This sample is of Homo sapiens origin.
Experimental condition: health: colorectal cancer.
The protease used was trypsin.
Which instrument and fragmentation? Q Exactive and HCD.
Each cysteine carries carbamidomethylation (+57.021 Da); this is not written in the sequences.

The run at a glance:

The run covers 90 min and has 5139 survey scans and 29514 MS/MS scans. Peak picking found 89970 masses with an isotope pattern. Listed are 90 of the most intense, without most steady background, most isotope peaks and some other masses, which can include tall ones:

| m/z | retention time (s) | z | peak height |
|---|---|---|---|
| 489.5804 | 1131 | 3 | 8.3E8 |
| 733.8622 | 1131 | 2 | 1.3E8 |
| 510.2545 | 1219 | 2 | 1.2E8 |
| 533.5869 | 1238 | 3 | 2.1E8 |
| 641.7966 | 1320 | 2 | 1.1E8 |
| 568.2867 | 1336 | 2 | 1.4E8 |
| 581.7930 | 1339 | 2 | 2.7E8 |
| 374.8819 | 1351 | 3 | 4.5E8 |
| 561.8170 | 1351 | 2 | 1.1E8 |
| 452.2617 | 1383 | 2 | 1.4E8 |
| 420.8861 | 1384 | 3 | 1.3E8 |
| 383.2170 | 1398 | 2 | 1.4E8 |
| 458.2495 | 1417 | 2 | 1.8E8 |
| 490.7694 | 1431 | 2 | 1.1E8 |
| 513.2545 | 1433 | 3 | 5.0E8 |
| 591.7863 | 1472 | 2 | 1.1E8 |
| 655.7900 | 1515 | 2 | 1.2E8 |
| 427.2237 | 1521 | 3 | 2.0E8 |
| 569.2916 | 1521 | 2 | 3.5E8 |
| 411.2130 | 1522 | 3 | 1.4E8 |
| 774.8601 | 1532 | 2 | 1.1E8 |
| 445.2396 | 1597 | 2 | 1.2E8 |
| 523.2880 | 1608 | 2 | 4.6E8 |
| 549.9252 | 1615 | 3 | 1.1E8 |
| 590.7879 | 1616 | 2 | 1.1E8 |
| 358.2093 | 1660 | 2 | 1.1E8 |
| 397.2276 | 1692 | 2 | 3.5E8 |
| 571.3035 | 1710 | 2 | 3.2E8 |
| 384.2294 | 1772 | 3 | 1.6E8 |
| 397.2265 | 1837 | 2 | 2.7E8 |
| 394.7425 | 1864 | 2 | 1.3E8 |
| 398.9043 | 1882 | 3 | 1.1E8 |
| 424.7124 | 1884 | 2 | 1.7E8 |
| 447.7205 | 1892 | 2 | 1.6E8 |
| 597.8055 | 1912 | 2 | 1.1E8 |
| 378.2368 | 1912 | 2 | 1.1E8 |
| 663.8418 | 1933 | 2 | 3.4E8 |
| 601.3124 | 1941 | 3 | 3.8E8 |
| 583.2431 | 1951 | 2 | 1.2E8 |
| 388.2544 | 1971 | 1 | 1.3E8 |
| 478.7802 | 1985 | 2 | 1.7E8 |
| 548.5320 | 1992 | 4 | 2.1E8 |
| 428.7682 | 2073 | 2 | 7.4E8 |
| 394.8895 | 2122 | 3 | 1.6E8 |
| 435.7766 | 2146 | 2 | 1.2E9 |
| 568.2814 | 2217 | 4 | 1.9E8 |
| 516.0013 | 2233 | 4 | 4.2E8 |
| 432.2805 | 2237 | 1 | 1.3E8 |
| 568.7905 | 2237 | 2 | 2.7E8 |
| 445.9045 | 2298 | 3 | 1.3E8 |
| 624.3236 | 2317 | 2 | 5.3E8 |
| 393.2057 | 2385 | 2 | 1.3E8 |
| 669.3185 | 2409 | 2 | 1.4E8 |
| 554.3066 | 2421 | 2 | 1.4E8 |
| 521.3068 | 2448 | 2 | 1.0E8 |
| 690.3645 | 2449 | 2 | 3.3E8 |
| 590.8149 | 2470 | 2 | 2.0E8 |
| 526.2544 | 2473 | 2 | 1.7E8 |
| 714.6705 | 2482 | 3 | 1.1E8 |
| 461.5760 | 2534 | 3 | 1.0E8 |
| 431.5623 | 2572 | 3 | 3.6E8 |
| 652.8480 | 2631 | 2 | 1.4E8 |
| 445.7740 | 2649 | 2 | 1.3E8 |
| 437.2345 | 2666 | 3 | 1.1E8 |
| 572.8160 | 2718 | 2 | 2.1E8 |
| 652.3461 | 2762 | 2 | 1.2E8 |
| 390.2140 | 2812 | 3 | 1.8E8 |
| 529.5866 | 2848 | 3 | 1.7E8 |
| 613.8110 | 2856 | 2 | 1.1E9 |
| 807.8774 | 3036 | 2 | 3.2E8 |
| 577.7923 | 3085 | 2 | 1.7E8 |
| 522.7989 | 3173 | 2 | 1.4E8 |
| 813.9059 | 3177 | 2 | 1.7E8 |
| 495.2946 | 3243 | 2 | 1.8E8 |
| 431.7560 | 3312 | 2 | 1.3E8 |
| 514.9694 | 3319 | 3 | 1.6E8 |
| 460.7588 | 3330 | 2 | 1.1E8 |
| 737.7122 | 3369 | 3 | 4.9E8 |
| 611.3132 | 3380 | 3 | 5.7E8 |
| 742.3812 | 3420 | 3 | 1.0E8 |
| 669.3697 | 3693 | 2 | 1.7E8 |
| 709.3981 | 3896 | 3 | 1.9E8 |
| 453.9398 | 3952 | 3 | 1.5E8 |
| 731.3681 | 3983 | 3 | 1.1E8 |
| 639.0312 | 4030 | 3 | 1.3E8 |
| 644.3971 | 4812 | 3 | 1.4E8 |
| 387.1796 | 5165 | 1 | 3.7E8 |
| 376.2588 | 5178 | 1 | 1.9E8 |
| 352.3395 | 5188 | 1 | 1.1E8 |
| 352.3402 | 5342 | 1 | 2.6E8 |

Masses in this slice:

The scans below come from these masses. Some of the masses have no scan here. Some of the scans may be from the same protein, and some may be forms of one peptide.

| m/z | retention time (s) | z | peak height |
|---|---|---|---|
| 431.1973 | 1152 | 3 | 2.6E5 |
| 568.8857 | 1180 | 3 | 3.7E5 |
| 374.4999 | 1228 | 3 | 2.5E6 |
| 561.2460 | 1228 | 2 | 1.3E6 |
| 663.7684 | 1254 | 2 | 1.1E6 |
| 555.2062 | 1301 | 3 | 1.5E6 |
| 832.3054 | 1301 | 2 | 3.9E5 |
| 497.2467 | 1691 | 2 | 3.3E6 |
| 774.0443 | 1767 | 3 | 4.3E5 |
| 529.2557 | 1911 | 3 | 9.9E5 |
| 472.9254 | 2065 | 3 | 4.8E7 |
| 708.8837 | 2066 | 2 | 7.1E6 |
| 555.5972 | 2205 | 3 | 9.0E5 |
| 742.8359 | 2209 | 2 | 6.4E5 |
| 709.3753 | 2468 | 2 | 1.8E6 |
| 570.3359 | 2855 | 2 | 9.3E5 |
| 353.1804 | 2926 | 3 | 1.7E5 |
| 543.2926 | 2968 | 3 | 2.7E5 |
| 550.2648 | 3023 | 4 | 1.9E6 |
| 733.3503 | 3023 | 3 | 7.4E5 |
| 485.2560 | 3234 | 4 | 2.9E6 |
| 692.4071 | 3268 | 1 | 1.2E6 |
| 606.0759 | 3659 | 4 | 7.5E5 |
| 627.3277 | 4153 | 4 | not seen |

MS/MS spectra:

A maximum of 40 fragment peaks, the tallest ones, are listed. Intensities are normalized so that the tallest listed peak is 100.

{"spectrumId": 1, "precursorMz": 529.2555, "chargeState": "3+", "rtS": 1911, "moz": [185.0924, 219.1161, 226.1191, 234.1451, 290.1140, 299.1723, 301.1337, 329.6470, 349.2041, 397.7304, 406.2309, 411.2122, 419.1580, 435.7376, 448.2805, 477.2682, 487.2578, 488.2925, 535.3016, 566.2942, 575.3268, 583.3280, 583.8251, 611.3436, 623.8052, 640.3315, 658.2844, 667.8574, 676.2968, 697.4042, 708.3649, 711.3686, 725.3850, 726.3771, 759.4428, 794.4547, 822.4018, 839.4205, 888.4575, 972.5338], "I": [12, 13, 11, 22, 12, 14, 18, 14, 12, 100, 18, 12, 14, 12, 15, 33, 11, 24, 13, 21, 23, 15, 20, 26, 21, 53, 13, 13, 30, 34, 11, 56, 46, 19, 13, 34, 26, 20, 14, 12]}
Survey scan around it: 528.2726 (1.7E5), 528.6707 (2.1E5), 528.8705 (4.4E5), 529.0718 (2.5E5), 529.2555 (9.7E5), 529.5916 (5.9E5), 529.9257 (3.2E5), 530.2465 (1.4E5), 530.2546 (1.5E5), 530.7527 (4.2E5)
Assignment: M(+15.99)VGDVTGAQAYASTAK (90%)
Source protein: Interferon-induced transmembrane protein 2 (IFITM2, Q01629) (or a close relative)
Interpreted peaks:
ion	m/z
a2	219.1161
y4	406.2309
y8-H2O++	411.2122
b4	419.1580
y5	477.2682
y6	640.3315
b7-H2O	658.2844
b7	676.2968
y7	711.3686
y8-NH3	822.4018
y8	839.4205

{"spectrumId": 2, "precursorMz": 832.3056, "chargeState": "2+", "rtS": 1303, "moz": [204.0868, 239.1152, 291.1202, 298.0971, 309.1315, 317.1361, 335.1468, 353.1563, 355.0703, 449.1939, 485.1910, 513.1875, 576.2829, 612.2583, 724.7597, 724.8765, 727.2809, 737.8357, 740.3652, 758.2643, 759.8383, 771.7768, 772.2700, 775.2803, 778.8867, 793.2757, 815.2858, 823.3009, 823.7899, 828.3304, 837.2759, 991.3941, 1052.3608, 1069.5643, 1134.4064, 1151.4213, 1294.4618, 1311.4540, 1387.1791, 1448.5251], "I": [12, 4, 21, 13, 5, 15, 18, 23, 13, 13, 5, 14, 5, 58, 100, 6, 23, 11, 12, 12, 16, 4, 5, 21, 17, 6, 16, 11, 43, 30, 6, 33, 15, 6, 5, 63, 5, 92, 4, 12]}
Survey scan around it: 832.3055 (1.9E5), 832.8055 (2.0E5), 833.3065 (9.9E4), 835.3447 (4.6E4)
Assignment: NTHCCYTDYCNR (99%)
Source protein: Activin receptor type-1B (ACVR1B, P36896)
Interpreted peaks:
ion	m/z
TH internal	239.1152
HC internal	298.0971
b3-H2O	335.1468
b3	353.1563
y3	449.1939
a4	485.1910
b4	513.1875
y4	612.2583
y10++	724.7597
y5	727.2809
y11++	775.2803
prec-H2O++	823.3009
prec-NH3++	823.7899
y6	828.3304
y7	991.3941
b8	1052.3608
y8-NH3	1134.4064
y8	1151.4213
y9	1311.4540
y10	1448.5251

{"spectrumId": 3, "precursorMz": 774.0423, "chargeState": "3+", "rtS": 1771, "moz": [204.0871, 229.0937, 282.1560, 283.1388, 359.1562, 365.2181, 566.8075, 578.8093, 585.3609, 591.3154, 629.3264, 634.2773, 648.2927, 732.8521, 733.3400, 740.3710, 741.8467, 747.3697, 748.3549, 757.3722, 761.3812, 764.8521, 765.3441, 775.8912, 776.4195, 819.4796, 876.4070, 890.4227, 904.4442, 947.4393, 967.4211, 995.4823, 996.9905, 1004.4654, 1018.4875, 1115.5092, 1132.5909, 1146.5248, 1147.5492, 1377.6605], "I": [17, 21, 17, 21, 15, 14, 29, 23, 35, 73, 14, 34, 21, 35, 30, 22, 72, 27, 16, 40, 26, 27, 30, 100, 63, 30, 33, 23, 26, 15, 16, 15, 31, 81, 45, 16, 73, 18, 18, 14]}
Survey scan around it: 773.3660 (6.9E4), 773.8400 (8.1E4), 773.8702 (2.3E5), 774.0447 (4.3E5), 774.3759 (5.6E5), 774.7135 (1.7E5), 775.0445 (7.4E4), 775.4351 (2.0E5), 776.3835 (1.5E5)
Assignment: GNGVGQSQAGSGSTPSEPHPVLEK (90%)
Source protein: YTH domain-containing family protein 2 (YTHDF2, Q9Y5A9)
Interpreted peaks:
ion	m/z
b3	229.0937
y10++	566.8075
y5	585.3609
y15++	761.3812
y7	819.4796
y18++	904.4442
y20++	996.9905
y10	1132.5909

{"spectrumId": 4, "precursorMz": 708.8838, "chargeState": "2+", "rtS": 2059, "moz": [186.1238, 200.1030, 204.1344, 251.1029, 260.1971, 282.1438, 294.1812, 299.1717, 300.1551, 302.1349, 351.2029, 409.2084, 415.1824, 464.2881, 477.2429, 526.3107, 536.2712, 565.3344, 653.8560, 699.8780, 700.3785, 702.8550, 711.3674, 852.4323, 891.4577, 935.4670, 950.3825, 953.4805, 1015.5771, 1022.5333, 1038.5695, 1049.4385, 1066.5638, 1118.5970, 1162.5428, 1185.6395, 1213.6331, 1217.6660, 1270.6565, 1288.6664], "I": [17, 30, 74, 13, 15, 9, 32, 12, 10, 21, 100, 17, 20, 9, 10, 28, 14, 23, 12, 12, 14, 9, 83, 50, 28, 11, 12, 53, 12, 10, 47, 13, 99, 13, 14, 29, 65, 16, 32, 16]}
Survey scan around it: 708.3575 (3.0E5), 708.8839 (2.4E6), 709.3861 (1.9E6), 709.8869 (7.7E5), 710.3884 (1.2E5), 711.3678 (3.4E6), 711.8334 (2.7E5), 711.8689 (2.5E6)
Assignment: AQVARPGGDTIFGK (99%)
Source protein: Adenosine 5'-monophosphoramidase HINT1 (HINT1, P49773)
Interpreted peaks:
ion	m/z
y2-H2O	186.1238
b2	200.1030
y2	204.1344
b3-NH3	282.1438
b3	299.1717
y3	351.2029
y4	464.2881
b10++	477.2429
b5	526.3107
y5	565.3344
prec-H2O++	699.8780
prec-H2O++ iso1	700.3785
b9	852.4323
y9	891.4577
b10-H2O	935.4670
b10	953.4805
a11	1038.5695
b11	1066.5638
y11	1118.5970
a12	1185.6395
b12	1213.6331
y12	1217.6660
b13	1270.6565

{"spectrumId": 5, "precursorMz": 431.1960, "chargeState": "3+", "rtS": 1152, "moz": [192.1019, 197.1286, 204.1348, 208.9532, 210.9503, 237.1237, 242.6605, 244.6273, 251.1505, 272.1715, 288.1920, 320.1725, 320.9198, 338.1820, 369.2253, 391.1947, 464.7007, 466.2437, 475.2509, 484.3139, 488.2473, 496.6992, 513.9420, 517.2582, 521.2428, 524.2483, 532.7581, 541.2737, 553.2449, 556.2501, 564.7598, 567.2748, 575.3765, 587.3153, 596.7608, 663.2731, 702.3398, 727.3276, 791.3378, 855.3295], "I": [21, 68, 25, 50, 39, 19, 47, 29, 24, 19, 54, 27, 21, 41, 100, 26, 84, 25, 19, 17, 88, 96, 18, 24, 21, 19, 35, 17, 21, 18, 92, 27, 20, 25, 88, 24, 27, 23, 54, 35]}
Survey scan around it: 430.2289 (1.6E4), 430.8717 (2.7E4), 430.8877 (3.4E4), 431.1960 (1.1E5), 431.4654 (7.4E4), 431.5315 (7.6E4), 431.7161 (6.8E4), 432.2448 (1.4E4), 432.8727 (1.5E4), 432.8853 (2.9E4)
Assignment: VSIHQM(+15.99)EM(+15.99)ER (90%)
Source protein: DNA replication complex GINS protein SLD5 (GINS4, Q9BRT9)
Interpreted peaks:
ion	m/z
y7-CH4SO++	464.7007
y7++	496.6992
y8-CH4SO++	521.2428
y8++	553.2449
y9-CH4SO++	564.7598
y9++	596.7608
y5-CH4SO	663.2731
y6-CH4SO	791.3378
y6	855.3295

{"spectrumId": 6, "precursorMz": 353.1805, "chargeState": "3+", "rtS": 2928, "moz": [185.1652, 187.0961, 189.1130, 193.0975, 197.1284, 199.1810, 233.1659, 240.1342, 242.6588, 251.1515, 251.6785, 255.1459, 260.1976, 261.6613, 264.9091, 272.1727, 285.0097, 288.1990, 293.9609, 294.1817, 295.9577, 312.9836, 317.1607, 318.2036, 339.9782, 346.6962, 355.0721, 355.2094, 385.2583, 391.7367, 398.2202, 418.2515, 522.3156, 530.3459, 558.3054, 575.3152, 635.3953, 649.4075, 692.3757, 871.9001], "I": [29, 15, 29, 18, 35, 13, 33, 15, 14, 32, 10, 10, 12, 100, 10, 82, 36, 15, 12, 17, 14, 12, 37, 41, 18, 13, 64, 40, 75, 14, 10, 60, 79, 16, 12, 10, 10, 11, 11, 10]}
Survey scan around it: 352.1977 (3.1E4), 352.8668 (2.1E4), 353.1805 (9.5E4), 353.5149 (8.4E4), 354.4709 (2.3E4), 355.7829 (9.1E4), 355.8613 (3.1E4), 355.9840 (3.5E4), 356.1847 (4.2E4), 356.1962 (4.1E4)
Assignment: DCFLHLPR (99%)
Source protein: Peroxisomal ATPase PEX1 (PEX1, O43933)
Interpreted peaks:
ion	m/z
y2-NH3	255.1459
y4++	261.6613
y2	272.1727
y5++	318.2036
y3	385.2583
y6++	391.7367
FLH internal	398.2202
y4	522.3156
y5	635.3953

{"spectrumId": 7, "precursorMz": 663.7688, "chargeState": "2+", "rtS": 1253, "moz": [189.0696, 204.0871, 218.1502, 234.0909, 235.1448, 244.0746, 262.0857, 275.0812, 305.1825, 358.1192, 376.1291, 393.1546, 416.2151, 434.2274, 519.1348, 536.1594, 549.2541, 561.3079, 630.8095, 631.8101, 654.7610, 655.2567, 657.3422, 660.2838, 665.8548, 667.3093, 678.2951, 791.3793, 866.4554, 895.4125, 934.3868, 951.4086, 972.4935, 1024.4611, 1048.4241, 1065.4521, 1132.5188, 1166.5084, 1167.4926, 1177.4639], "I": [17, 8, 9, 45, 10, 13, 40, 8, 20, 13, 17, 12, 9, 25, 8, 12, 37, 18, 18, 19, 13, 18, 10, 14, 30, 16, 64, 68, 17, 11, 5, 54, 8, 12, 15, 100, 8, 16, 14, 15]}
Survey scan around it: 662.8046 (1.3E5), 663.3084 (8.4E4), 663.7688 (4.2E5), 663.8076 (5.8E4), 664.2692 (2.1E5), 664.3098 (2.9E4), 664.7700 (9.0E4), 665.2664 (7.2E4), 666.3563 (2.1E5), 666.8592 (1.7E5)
Assignment: CTNCLEDESAK (99%)
Source protein: Claudin-4 (CLDN4, O14493)
Interpreted peaks:
ion	m/z
y2	218.1502
a2	234.0909
b2-H2O	244.0746
b2	262.0857
NC internal	275.0812
y3	305.1825
b3-H2O	358.1192
b3	376.1291
y4-H2O	416.2151
y4	434.2274
b4-NH3	519.1348
b4	536.1594
y5	549.2541
prec-H2O++	654.7610
prec-NH3++	655.2567
y6-H2O	660.2838
y6	678.2951
y7	791.3793
y8-NH3	934.3868
y8	951.4086
y9-NH3	1048.4241
y9	1065.4521
y10	1166.5084

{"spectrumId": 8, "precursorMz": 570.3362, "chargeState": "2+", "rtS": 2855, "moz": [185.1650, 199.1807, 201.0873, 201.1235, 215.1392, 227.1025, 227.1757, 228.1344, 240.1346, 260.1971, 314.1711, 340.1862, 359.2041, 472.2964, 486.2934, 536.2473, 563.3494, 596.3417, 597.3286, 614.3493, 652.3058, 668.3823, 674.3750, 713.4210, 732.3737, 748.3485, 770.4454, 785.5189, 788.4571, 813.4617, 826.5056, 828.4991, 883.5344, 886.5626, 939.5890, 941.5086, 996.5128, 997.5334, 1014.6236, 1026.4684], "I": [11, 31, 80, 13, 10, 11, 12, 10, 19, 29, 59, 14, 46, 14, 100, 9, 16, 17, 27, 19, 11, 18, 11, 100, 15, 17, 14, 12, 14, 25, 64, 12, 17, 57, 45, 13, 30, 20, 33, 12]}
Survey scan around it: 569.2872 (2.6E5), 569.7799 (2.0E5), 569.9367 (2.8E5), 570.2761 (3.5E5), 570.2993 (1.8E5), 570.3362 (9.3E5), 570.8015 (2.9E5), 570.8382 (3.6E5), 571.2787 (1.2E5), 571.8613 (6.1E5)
Assignment: AELIVQPELK (99%)
Source protein: Desmoplakin (DSP, P15924)
Interpreted peaks:
ion	m/z
LI-CO internal	199.1807
b2	201.0873
PE internal	227.1025
LI internal	227.1757
VQ internal	228.1344
y2	260.1971
b3	314.1711
PEL internal	340.1862
y4	486.2934
y5-H2O	596.3417
y5-NH3	597.3286
y5	614.3493
y6	713.4210
y7	826.5056
y8	939.5890

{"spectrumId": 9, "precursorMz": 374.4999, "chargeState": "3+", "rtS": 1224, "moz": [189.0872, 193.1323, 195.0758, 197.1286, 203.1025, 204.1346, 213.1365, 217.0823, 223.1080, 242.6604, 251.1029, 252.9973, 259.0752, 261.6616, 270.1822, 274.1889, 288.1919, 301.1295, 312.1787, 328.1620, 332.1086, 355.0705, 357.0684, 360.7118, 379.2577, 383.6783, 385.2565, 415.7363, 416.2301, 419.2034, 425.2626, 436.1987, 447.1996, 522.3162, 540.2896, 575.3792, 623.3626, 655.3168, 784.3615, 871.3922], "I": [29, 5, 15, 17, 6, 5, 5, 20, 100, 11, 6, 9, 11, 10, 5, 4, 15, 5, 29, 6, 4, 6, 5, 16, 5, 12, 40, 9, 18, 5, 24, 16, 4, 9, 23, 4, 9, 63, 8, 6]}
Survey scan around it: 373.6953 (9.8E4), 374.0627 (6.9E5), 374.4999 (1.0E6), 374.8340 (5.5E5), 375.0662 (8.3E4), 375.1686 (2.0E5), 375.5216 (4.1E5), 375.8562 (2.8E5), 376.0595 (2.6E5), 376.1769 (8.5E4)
Assignment: SYSEDDIHR (99%)
Source protein: YTH domain-containing family protein 2 (YTHDF2, Q9Y5A9) (or a close relative)
Interpreted peaks:
ion	m/z
SE-CO internal	189.0872
y3++	213.1365
SE internal	217.0823
a2	223.1080
b2	251.1029
y2	312.1787
y5++	328.1620
SED internal	332.1086
y6-H2O++	383.6783
y3	425.2626
y7++	436.1987
y4	540.2896
y5	655.3168
y6	784.3615
y7	871.3922

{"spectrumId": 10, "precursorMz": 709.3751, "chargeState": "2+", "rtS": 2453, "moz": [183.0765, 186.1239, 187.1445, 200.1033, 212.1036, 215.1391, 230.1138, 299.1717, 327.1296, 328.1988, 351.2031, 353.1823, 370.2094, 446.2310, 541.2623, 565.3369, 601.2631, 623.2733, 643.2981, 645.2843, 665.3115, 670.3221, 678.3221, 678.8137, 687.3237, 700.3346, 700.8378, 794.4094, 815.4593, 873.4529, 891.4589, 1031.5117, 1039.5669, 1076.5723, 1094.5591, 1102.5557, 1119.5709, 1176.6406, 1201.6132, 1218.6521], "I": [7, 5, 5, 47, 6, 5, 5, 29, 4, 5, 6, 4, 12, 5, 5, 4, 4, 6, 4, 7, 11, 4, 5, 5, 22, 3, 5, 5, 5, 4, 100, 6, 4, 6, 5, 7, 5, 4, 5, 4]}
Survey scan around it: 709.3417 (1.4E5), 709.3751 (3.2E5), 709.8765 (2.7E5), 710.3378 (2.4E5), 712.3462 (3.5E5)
Against scan 4, the neutral mass is about 0.98 Da heavier. Shared peaks include that scan's b2, b3, y3, y5 and y9. Shifted by that mass: that scan's y12 to 1218.6521.
Assignment: AQVAR(+0.98)PGGDTIFGK (90%)
Source protein: Adenosine 5'-monophosphoramidase HINT1 (HINT1, P49773)
Interpreted peaks:
ion	m/z
b2-NH3	183.0765
y2-H2O	186.1239
TI-CO internal	187.1445
b2	200.1033
PGG internal	212.1036
TI internal	215.1391
b3	299.1717
PGGD internal	327.1296
VAR(+0.98) internal	328.1988
y3	351.2031
b4-NH3	353.1823
b4	370.2094
y9++	446.2310
PGGDTI internal	541.2623
y5	565.3369
y8	794.4094
y9-H2O	873.4529
y9	891.4589
y10-NH3	1031.5117
y11-NH3	1102.5557
y12-NH3	1201.6132
y12	1218.6521

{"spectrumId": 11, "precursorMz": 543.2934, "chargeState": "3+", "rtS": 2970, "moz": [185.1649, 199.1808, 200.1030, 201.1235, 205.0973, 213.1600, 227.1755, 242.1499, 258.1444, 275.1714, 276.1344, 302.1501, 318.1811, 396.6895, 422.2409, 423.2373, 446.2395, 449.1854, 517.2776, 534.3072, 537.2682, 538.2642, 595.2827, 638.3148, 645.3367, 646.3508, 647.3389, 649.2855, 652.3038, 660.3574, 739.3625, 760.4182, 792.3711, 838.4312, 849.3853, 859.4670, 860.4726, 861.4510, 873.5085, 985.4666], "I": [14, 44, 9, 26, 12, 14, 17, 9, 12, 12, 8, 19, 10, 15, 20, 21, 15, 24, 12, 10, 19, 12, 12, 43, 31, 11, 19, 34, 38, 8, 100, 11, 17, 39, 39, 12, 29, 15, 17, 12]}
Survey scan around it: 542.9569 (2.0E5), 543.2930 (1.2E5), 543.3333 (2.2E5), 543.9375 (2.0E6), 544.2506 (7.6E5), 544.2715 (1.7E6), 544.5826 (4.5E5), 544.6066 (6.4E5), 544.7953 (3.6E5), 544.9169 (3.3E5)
Assignment: LVILFSYM(+15.99)AGPLCK (90%)
Source protein: Transmembrane protein 164 (TMEM164, Q5U3C3)
Interpreted peaks:
ion	m/z
a2	185.1649
b2	213.1600
y7++	396.6895
y4	517.2776
y6	645.3367
y7	792.3711
Apparently also in the isolation window: FGIQAQM(+15.99)VTTDFQK/3 at m/z 543.94, with b2 205.0973, y2 275.1714, b3 318.1811, y3 422.2409, b4 446.2395, y4 537.2682, y5 638.3148, y6 739.3625, y7 838.4312, y8 985.4666

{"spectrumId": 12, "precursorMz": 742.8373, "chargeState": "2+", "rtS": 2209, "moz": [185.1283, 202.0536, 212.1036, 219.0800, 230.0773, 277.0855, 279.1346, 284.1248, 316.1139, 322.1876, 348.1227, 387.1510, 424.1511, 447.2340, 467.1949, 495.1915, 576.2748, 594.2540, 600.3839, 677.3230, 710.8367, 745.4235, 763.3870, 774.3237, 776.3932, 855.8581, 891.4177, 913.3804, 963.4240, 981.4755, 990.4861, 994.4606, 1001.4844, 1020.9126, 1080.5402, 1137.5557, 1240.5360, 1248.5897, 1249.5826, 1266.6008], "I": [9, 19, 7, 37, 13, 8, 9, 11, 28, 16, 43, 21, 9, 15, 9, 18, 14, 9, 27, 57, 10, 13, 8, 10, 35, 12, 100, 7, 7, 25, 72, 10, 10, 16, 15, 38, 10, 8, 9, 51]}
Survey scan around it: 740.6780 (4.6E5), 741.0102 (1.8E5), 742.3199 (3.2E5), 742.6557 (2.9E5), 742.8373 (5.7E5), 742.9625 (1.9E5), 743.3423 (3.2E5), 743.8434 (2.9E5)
Assignment: AM(+15.99)EFVDVTESNAR (99%)
Source protein: Glutamine amidotransferase-like class 1 domain-containing protein 1 (GATD1, Q8NB37)
Interpreted peaks:
ion	m/z
b2	219.0800
M(+15.99)E internal	277.0855
b3-CH4SO	284.1248
b3	348.1227
M(+15.99)EF internal	424.1511
y4	447.2340
a4	467.1949
b4	495.1915
y5	576.2748
b5	594.2540
y6	677.3230
prec-CH4SO++	710.8367
y7	776.3932
y8	891.4177
y9	990.4861
y10	1137.5557
y11-H2O	1248.5897
y11-NH3	1249.5826
y11	1266.6008

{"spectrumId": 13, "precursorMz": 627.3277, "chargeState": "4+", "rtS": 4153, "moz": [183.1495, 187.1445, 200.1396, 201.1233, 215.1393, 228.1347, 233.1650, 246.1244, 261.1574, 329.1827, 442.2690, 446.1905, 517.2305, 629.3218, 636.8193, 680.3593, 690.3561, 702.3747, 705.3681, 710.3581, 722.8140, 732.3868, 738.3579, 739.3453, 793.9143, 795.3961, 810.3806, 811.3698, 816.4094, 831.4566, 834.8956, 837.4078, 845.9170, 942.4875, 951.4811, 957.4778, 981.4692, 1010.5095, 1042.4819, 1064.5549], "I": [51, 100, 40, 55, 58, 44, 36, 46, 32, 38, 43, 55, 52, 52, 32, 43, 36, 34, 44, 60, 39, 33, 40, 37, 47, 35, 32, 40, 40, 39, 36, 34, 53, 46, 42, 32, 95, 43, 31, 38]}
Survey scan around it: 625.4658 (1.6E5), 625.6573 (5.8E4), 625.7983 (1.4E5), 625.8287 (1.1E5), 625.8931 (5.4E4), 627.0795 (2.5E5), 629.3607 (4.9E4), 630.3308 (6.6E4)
Assignment: TINLYPLTNYTFGTKEPLYEK via the M+1 peak (90%)
Source protein: Cleavage and polyadenylation specificity factor subunit 5 (NUDT21, O43809)
Interpreted peaks:
ion	m/z
a2	187.1445
b2	215.1393
b3	329.1827
b4	442.2690
b6	702.3747
y13++	795.3961
y14-NH3++	837.4078
y14++	845.9170
y16-NH3++	942.4875
y9	1064.5549

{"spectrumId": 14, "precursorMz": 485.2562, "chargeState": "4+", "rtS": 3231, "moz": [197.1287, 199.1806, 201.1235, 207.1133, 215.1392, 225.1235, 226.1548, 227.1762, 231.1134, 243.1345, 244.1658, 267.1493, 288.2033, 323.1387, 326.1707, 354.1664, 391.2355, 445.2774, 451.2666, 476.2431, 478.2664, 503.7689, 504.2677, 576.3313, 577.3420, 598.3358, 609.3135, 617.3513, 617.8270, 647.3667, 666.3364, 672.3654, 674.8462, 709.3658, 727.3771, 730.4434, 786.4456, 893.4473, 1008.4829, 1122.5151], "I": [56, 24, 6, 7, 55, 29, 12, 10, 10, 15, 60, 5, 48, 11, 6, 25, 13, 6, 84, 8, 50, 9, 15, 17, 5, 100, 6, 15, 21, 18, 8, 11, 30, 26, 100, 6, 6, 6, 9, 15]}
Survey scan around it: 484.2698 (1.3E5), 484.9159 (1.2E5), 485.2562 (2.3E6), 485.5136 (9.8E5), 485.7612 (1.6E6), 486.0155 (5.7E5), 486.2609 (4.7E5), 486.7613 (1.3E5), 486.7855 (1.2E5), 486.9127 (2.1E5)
Assignment: LTVDSAIARDLIDFDDR via the M+3 peak (35%); else another sequence or form (65%)
Source protein: Desmoplakin (DSP, P15924), if the peptide is right
Interpreted peaks:
ion	m/z
b2-H2O	197.1287
b2	215.1392
y11-NH3++	666.3364
y11++	674.8462
y7	893.4473
y8	1008.4829

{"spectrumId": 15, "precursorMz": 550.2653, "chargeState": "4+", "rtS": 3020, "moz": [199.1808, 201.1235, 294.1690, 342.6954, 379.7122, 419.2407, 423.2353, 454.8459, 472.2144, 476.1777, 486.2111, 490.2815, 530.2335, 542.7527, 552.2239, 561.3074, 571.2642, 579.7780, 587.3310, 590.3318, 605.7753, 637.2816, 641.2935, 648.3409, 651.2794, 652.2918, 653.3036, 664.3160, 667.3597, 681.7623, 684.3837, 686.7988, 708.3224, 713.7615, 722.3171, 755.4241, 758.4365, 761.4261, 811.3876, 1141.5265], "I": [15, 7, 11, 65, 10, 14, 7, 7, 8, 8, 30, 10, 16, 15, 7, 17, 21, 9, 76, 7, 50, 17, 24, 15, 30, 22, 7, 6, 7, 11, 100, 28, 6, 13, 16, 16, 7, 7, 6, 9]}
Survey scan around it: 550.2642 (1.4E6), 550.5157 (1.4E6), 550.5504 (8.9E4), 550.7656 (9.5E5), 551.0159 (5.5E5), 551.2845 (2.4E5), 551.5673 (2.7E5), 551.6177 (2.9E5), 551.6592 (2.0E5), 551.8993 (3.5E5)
Assignment: ARPHSDFCLGCAAAPPAPFR (99%)
Source protein: Tumor necrosis factor receptor superfamily member 12A (TNFRSF12A, Q9NP84)
Interpreted peaks:
ion	m/z
y5++	294.1690
y6++	342.6954
y3	419.2407
b8++	486.2111
y4	490.2815
b9++	542.7527
b10++	571.2642
y5	587.3310
b11++	651.2794
b6	664.3160
y6-NH3	667.3597
y6	684.3837
b12++	686.7988
b13++	722.3171
y7	755.4241
b7	811.3876
b10	1141.5265

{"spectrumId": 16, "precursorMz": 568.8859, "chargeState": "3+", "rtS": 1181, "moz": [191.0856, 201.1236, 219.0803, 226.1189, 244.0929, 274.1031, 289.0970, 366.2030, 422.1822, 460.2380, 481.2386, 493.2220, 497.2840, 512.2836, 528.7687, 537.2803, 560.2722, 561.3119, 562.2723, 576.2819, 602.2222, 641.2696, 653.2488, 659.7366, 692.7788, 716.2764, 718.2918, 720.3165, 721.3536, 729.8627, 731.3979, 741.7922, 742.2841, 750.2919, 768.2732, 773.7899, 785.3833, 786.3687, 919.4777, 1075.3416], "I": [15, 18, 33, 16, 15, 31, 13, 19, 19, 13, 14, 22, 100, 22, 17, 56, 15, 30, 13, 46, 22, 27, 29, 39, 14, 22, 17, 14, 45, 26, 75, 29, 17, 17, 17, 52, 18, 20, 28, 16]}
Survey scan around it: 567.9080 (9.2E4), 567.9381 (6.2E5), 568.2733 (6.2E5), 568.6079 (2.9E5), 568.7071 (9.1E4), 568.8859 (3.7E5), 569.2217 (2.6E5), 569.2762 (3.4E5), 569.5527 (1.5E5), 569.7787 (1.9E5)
Assignment: SADLDKCM(+15.99)DCASCR (99%)
Source protein: Tumor necrosis factor receptor superfamily member 12A (TNFRSF12A, Q9NP84)
Interpreted peaks:
ion	m/z
b3	274.1031
y3	422.1822
y4	493.2220
y9++	602.2222
y5	653.2488
y10++	659.7366
y11++	716.2764
y12-CH4SO++	741.7922
y6	768.2732
y12++	773.7899
y8	1075.3416

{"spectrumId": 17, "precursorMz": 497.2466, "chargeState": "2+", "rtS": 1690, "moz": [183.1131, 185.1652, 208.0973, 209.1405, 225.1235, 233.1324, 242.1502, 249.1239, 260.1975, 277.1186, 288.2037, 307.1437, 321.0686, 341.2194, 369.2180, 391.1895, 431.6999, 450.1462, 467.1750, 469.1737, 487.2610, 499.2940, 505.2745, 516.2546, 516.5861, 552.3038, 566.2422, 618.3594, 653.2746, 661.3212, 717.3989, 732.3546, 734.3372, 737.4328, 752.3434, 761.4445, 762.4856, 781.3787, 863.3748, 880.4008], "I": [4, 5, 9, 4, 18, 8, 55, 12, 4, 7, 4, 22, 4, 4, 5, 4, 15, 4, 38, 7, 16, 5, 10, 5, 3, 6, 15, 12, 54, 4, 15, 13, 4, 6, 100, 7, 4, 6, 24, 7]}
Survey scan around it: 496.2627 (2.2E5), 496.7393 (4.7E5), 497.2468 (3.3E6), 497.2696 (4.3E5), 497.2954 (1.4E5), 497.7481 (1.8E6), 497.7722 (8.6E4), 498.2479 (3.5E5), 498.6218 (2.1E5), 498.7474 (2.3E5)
Assignment: LQVSVCCK (99%)
Source protein: Ephrin-A4 (EFNA4, P52798)
Interpreted peaks:
ion	m/z
b2-NH3	225.1235
b2	242.1502
y2	307.1437
CC internal	321.0686
b3	341.2194
y7-H2O++	431.6999
y3-NH3	450.1462
y3	467.1750
y4	566.2422
y5	653.2746
y6-H2O	734.3372
y6	752.3434
y7-NH3	863.3748
y7	880.4008

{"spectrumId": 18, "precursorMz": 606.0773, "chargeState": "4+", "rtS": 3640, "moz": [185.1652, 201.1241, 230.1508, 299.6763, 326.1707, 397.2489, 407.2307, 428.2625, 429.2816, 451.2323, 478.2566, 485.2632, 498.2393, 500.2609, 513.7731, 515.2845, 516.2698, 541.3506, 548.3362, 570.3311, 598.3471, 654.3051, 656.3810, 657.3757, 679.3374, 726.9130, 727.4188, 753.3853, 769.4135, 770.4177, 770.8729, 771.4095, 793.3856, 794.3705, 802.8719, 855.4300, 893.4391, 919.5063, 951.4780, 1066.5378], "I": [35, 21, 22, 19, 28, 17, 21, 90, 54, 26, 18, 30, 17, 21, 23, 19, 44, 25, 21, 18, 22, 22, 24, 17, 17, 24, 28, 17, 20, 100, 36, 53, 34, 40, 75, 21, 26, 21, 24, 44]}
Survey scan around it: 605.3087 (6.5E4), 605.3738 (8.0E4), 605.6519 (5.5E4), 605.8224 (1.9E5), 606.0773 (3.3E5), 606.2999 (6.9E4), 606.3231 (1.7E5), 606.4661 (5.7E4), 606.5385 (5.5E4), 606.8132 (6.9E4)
Assignment: not identified

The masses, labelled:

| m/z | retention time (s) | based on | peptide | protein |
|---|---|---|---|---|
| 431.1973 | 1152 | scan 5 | VSIHQM(+15.99)EM(+15.99)ER | GINS4 |
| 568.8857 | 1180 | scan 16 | SADLDKCM(+15.99)DCASCR | TNFRSF12A |
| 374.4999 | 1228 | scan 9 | SYSEDDIHR | YTHDF2 (or a close relative) |
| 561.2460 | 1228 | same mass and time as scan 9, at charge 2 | SYSEDDIHR | YTHDF2 (or a close relative) |
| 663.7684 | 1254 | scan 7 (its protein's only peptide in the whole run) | CTNCLEDESAK | CLDN4 (rests on one peptide) |
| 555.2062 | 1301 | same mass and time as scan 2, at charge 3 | NTHCCYTDYCNR | ACVR1B |
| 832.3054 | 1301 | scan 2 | NTHCCYTDYCNR | ACVR1B |
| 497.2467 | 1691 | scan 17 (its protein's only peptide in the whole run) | LQVSVCCK | EFNA4 (rests on one peptide) |
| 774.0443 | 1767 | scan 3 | GNGVGQSQAGSGSTPSEPHPVLEK | YTHDF2 |
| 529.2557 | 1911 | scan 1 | M(+15.99)VGDVTGAQAYASTAK | IFITM2 (or a close relative) |
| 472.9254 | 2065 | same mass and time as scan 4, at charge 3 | AQVARPGGDTIFGK | HINT1 |
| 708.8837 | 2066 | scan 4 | AQVARPGGDTIFGK | HINT1 |
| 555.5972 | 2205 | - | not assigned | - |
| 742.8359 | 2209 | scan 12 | AM(+15.99)EFVDVTESNAR | GATD1 |
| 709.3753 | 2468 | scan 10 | AQVAR(+0.98)PGGDTIFGK | HINT1 |
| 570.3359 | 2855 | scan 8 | AELIVQPELK | DSP |
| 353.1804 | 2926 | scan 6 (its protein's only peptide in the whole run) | DCFLHLPR | PEX1 (rests on one peptide) |
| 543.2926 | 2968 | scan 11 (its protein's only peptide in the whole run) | LVILFSYM(+15.99)AGPLCK | TMEM164 (rests on one peptide) |
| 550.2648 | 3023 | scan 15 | ARPHSDFCLGCAAAPPAPFR | TNFRSF12A |
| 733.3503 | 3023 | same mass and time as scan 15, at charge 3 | ARPHSDFCLGCAAAPPAPFR | TNFRSF12A |
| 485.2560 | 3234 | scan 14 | LTVDSAIARDLIDFDDR via the M+3 peak (only a guess) | DSP, if the peptide is right |
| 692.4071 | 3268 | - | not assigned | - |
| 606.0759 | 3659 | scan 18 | not assigned | - |
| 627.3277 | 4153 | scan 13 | TINLYPLTNYTFGTKEPLYEK via the M+1 peak | NUDT21 |

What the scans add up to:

- Scans 3 and 9: 2 peptides of YTH domain-containing family protein 2 (YTHDF2, Q9Y5A9). These scans cover residues 368-391 and 417-425 of its 579 residues. 1 of the peptides could also come from a close relative.
- Scans 15 and 16: 2 peptides of Tumor necrosis factor receptor superfamily member 12A (TNFRSF12A, Q9NP84). These scans cover residues 43-76 of its 129 residues.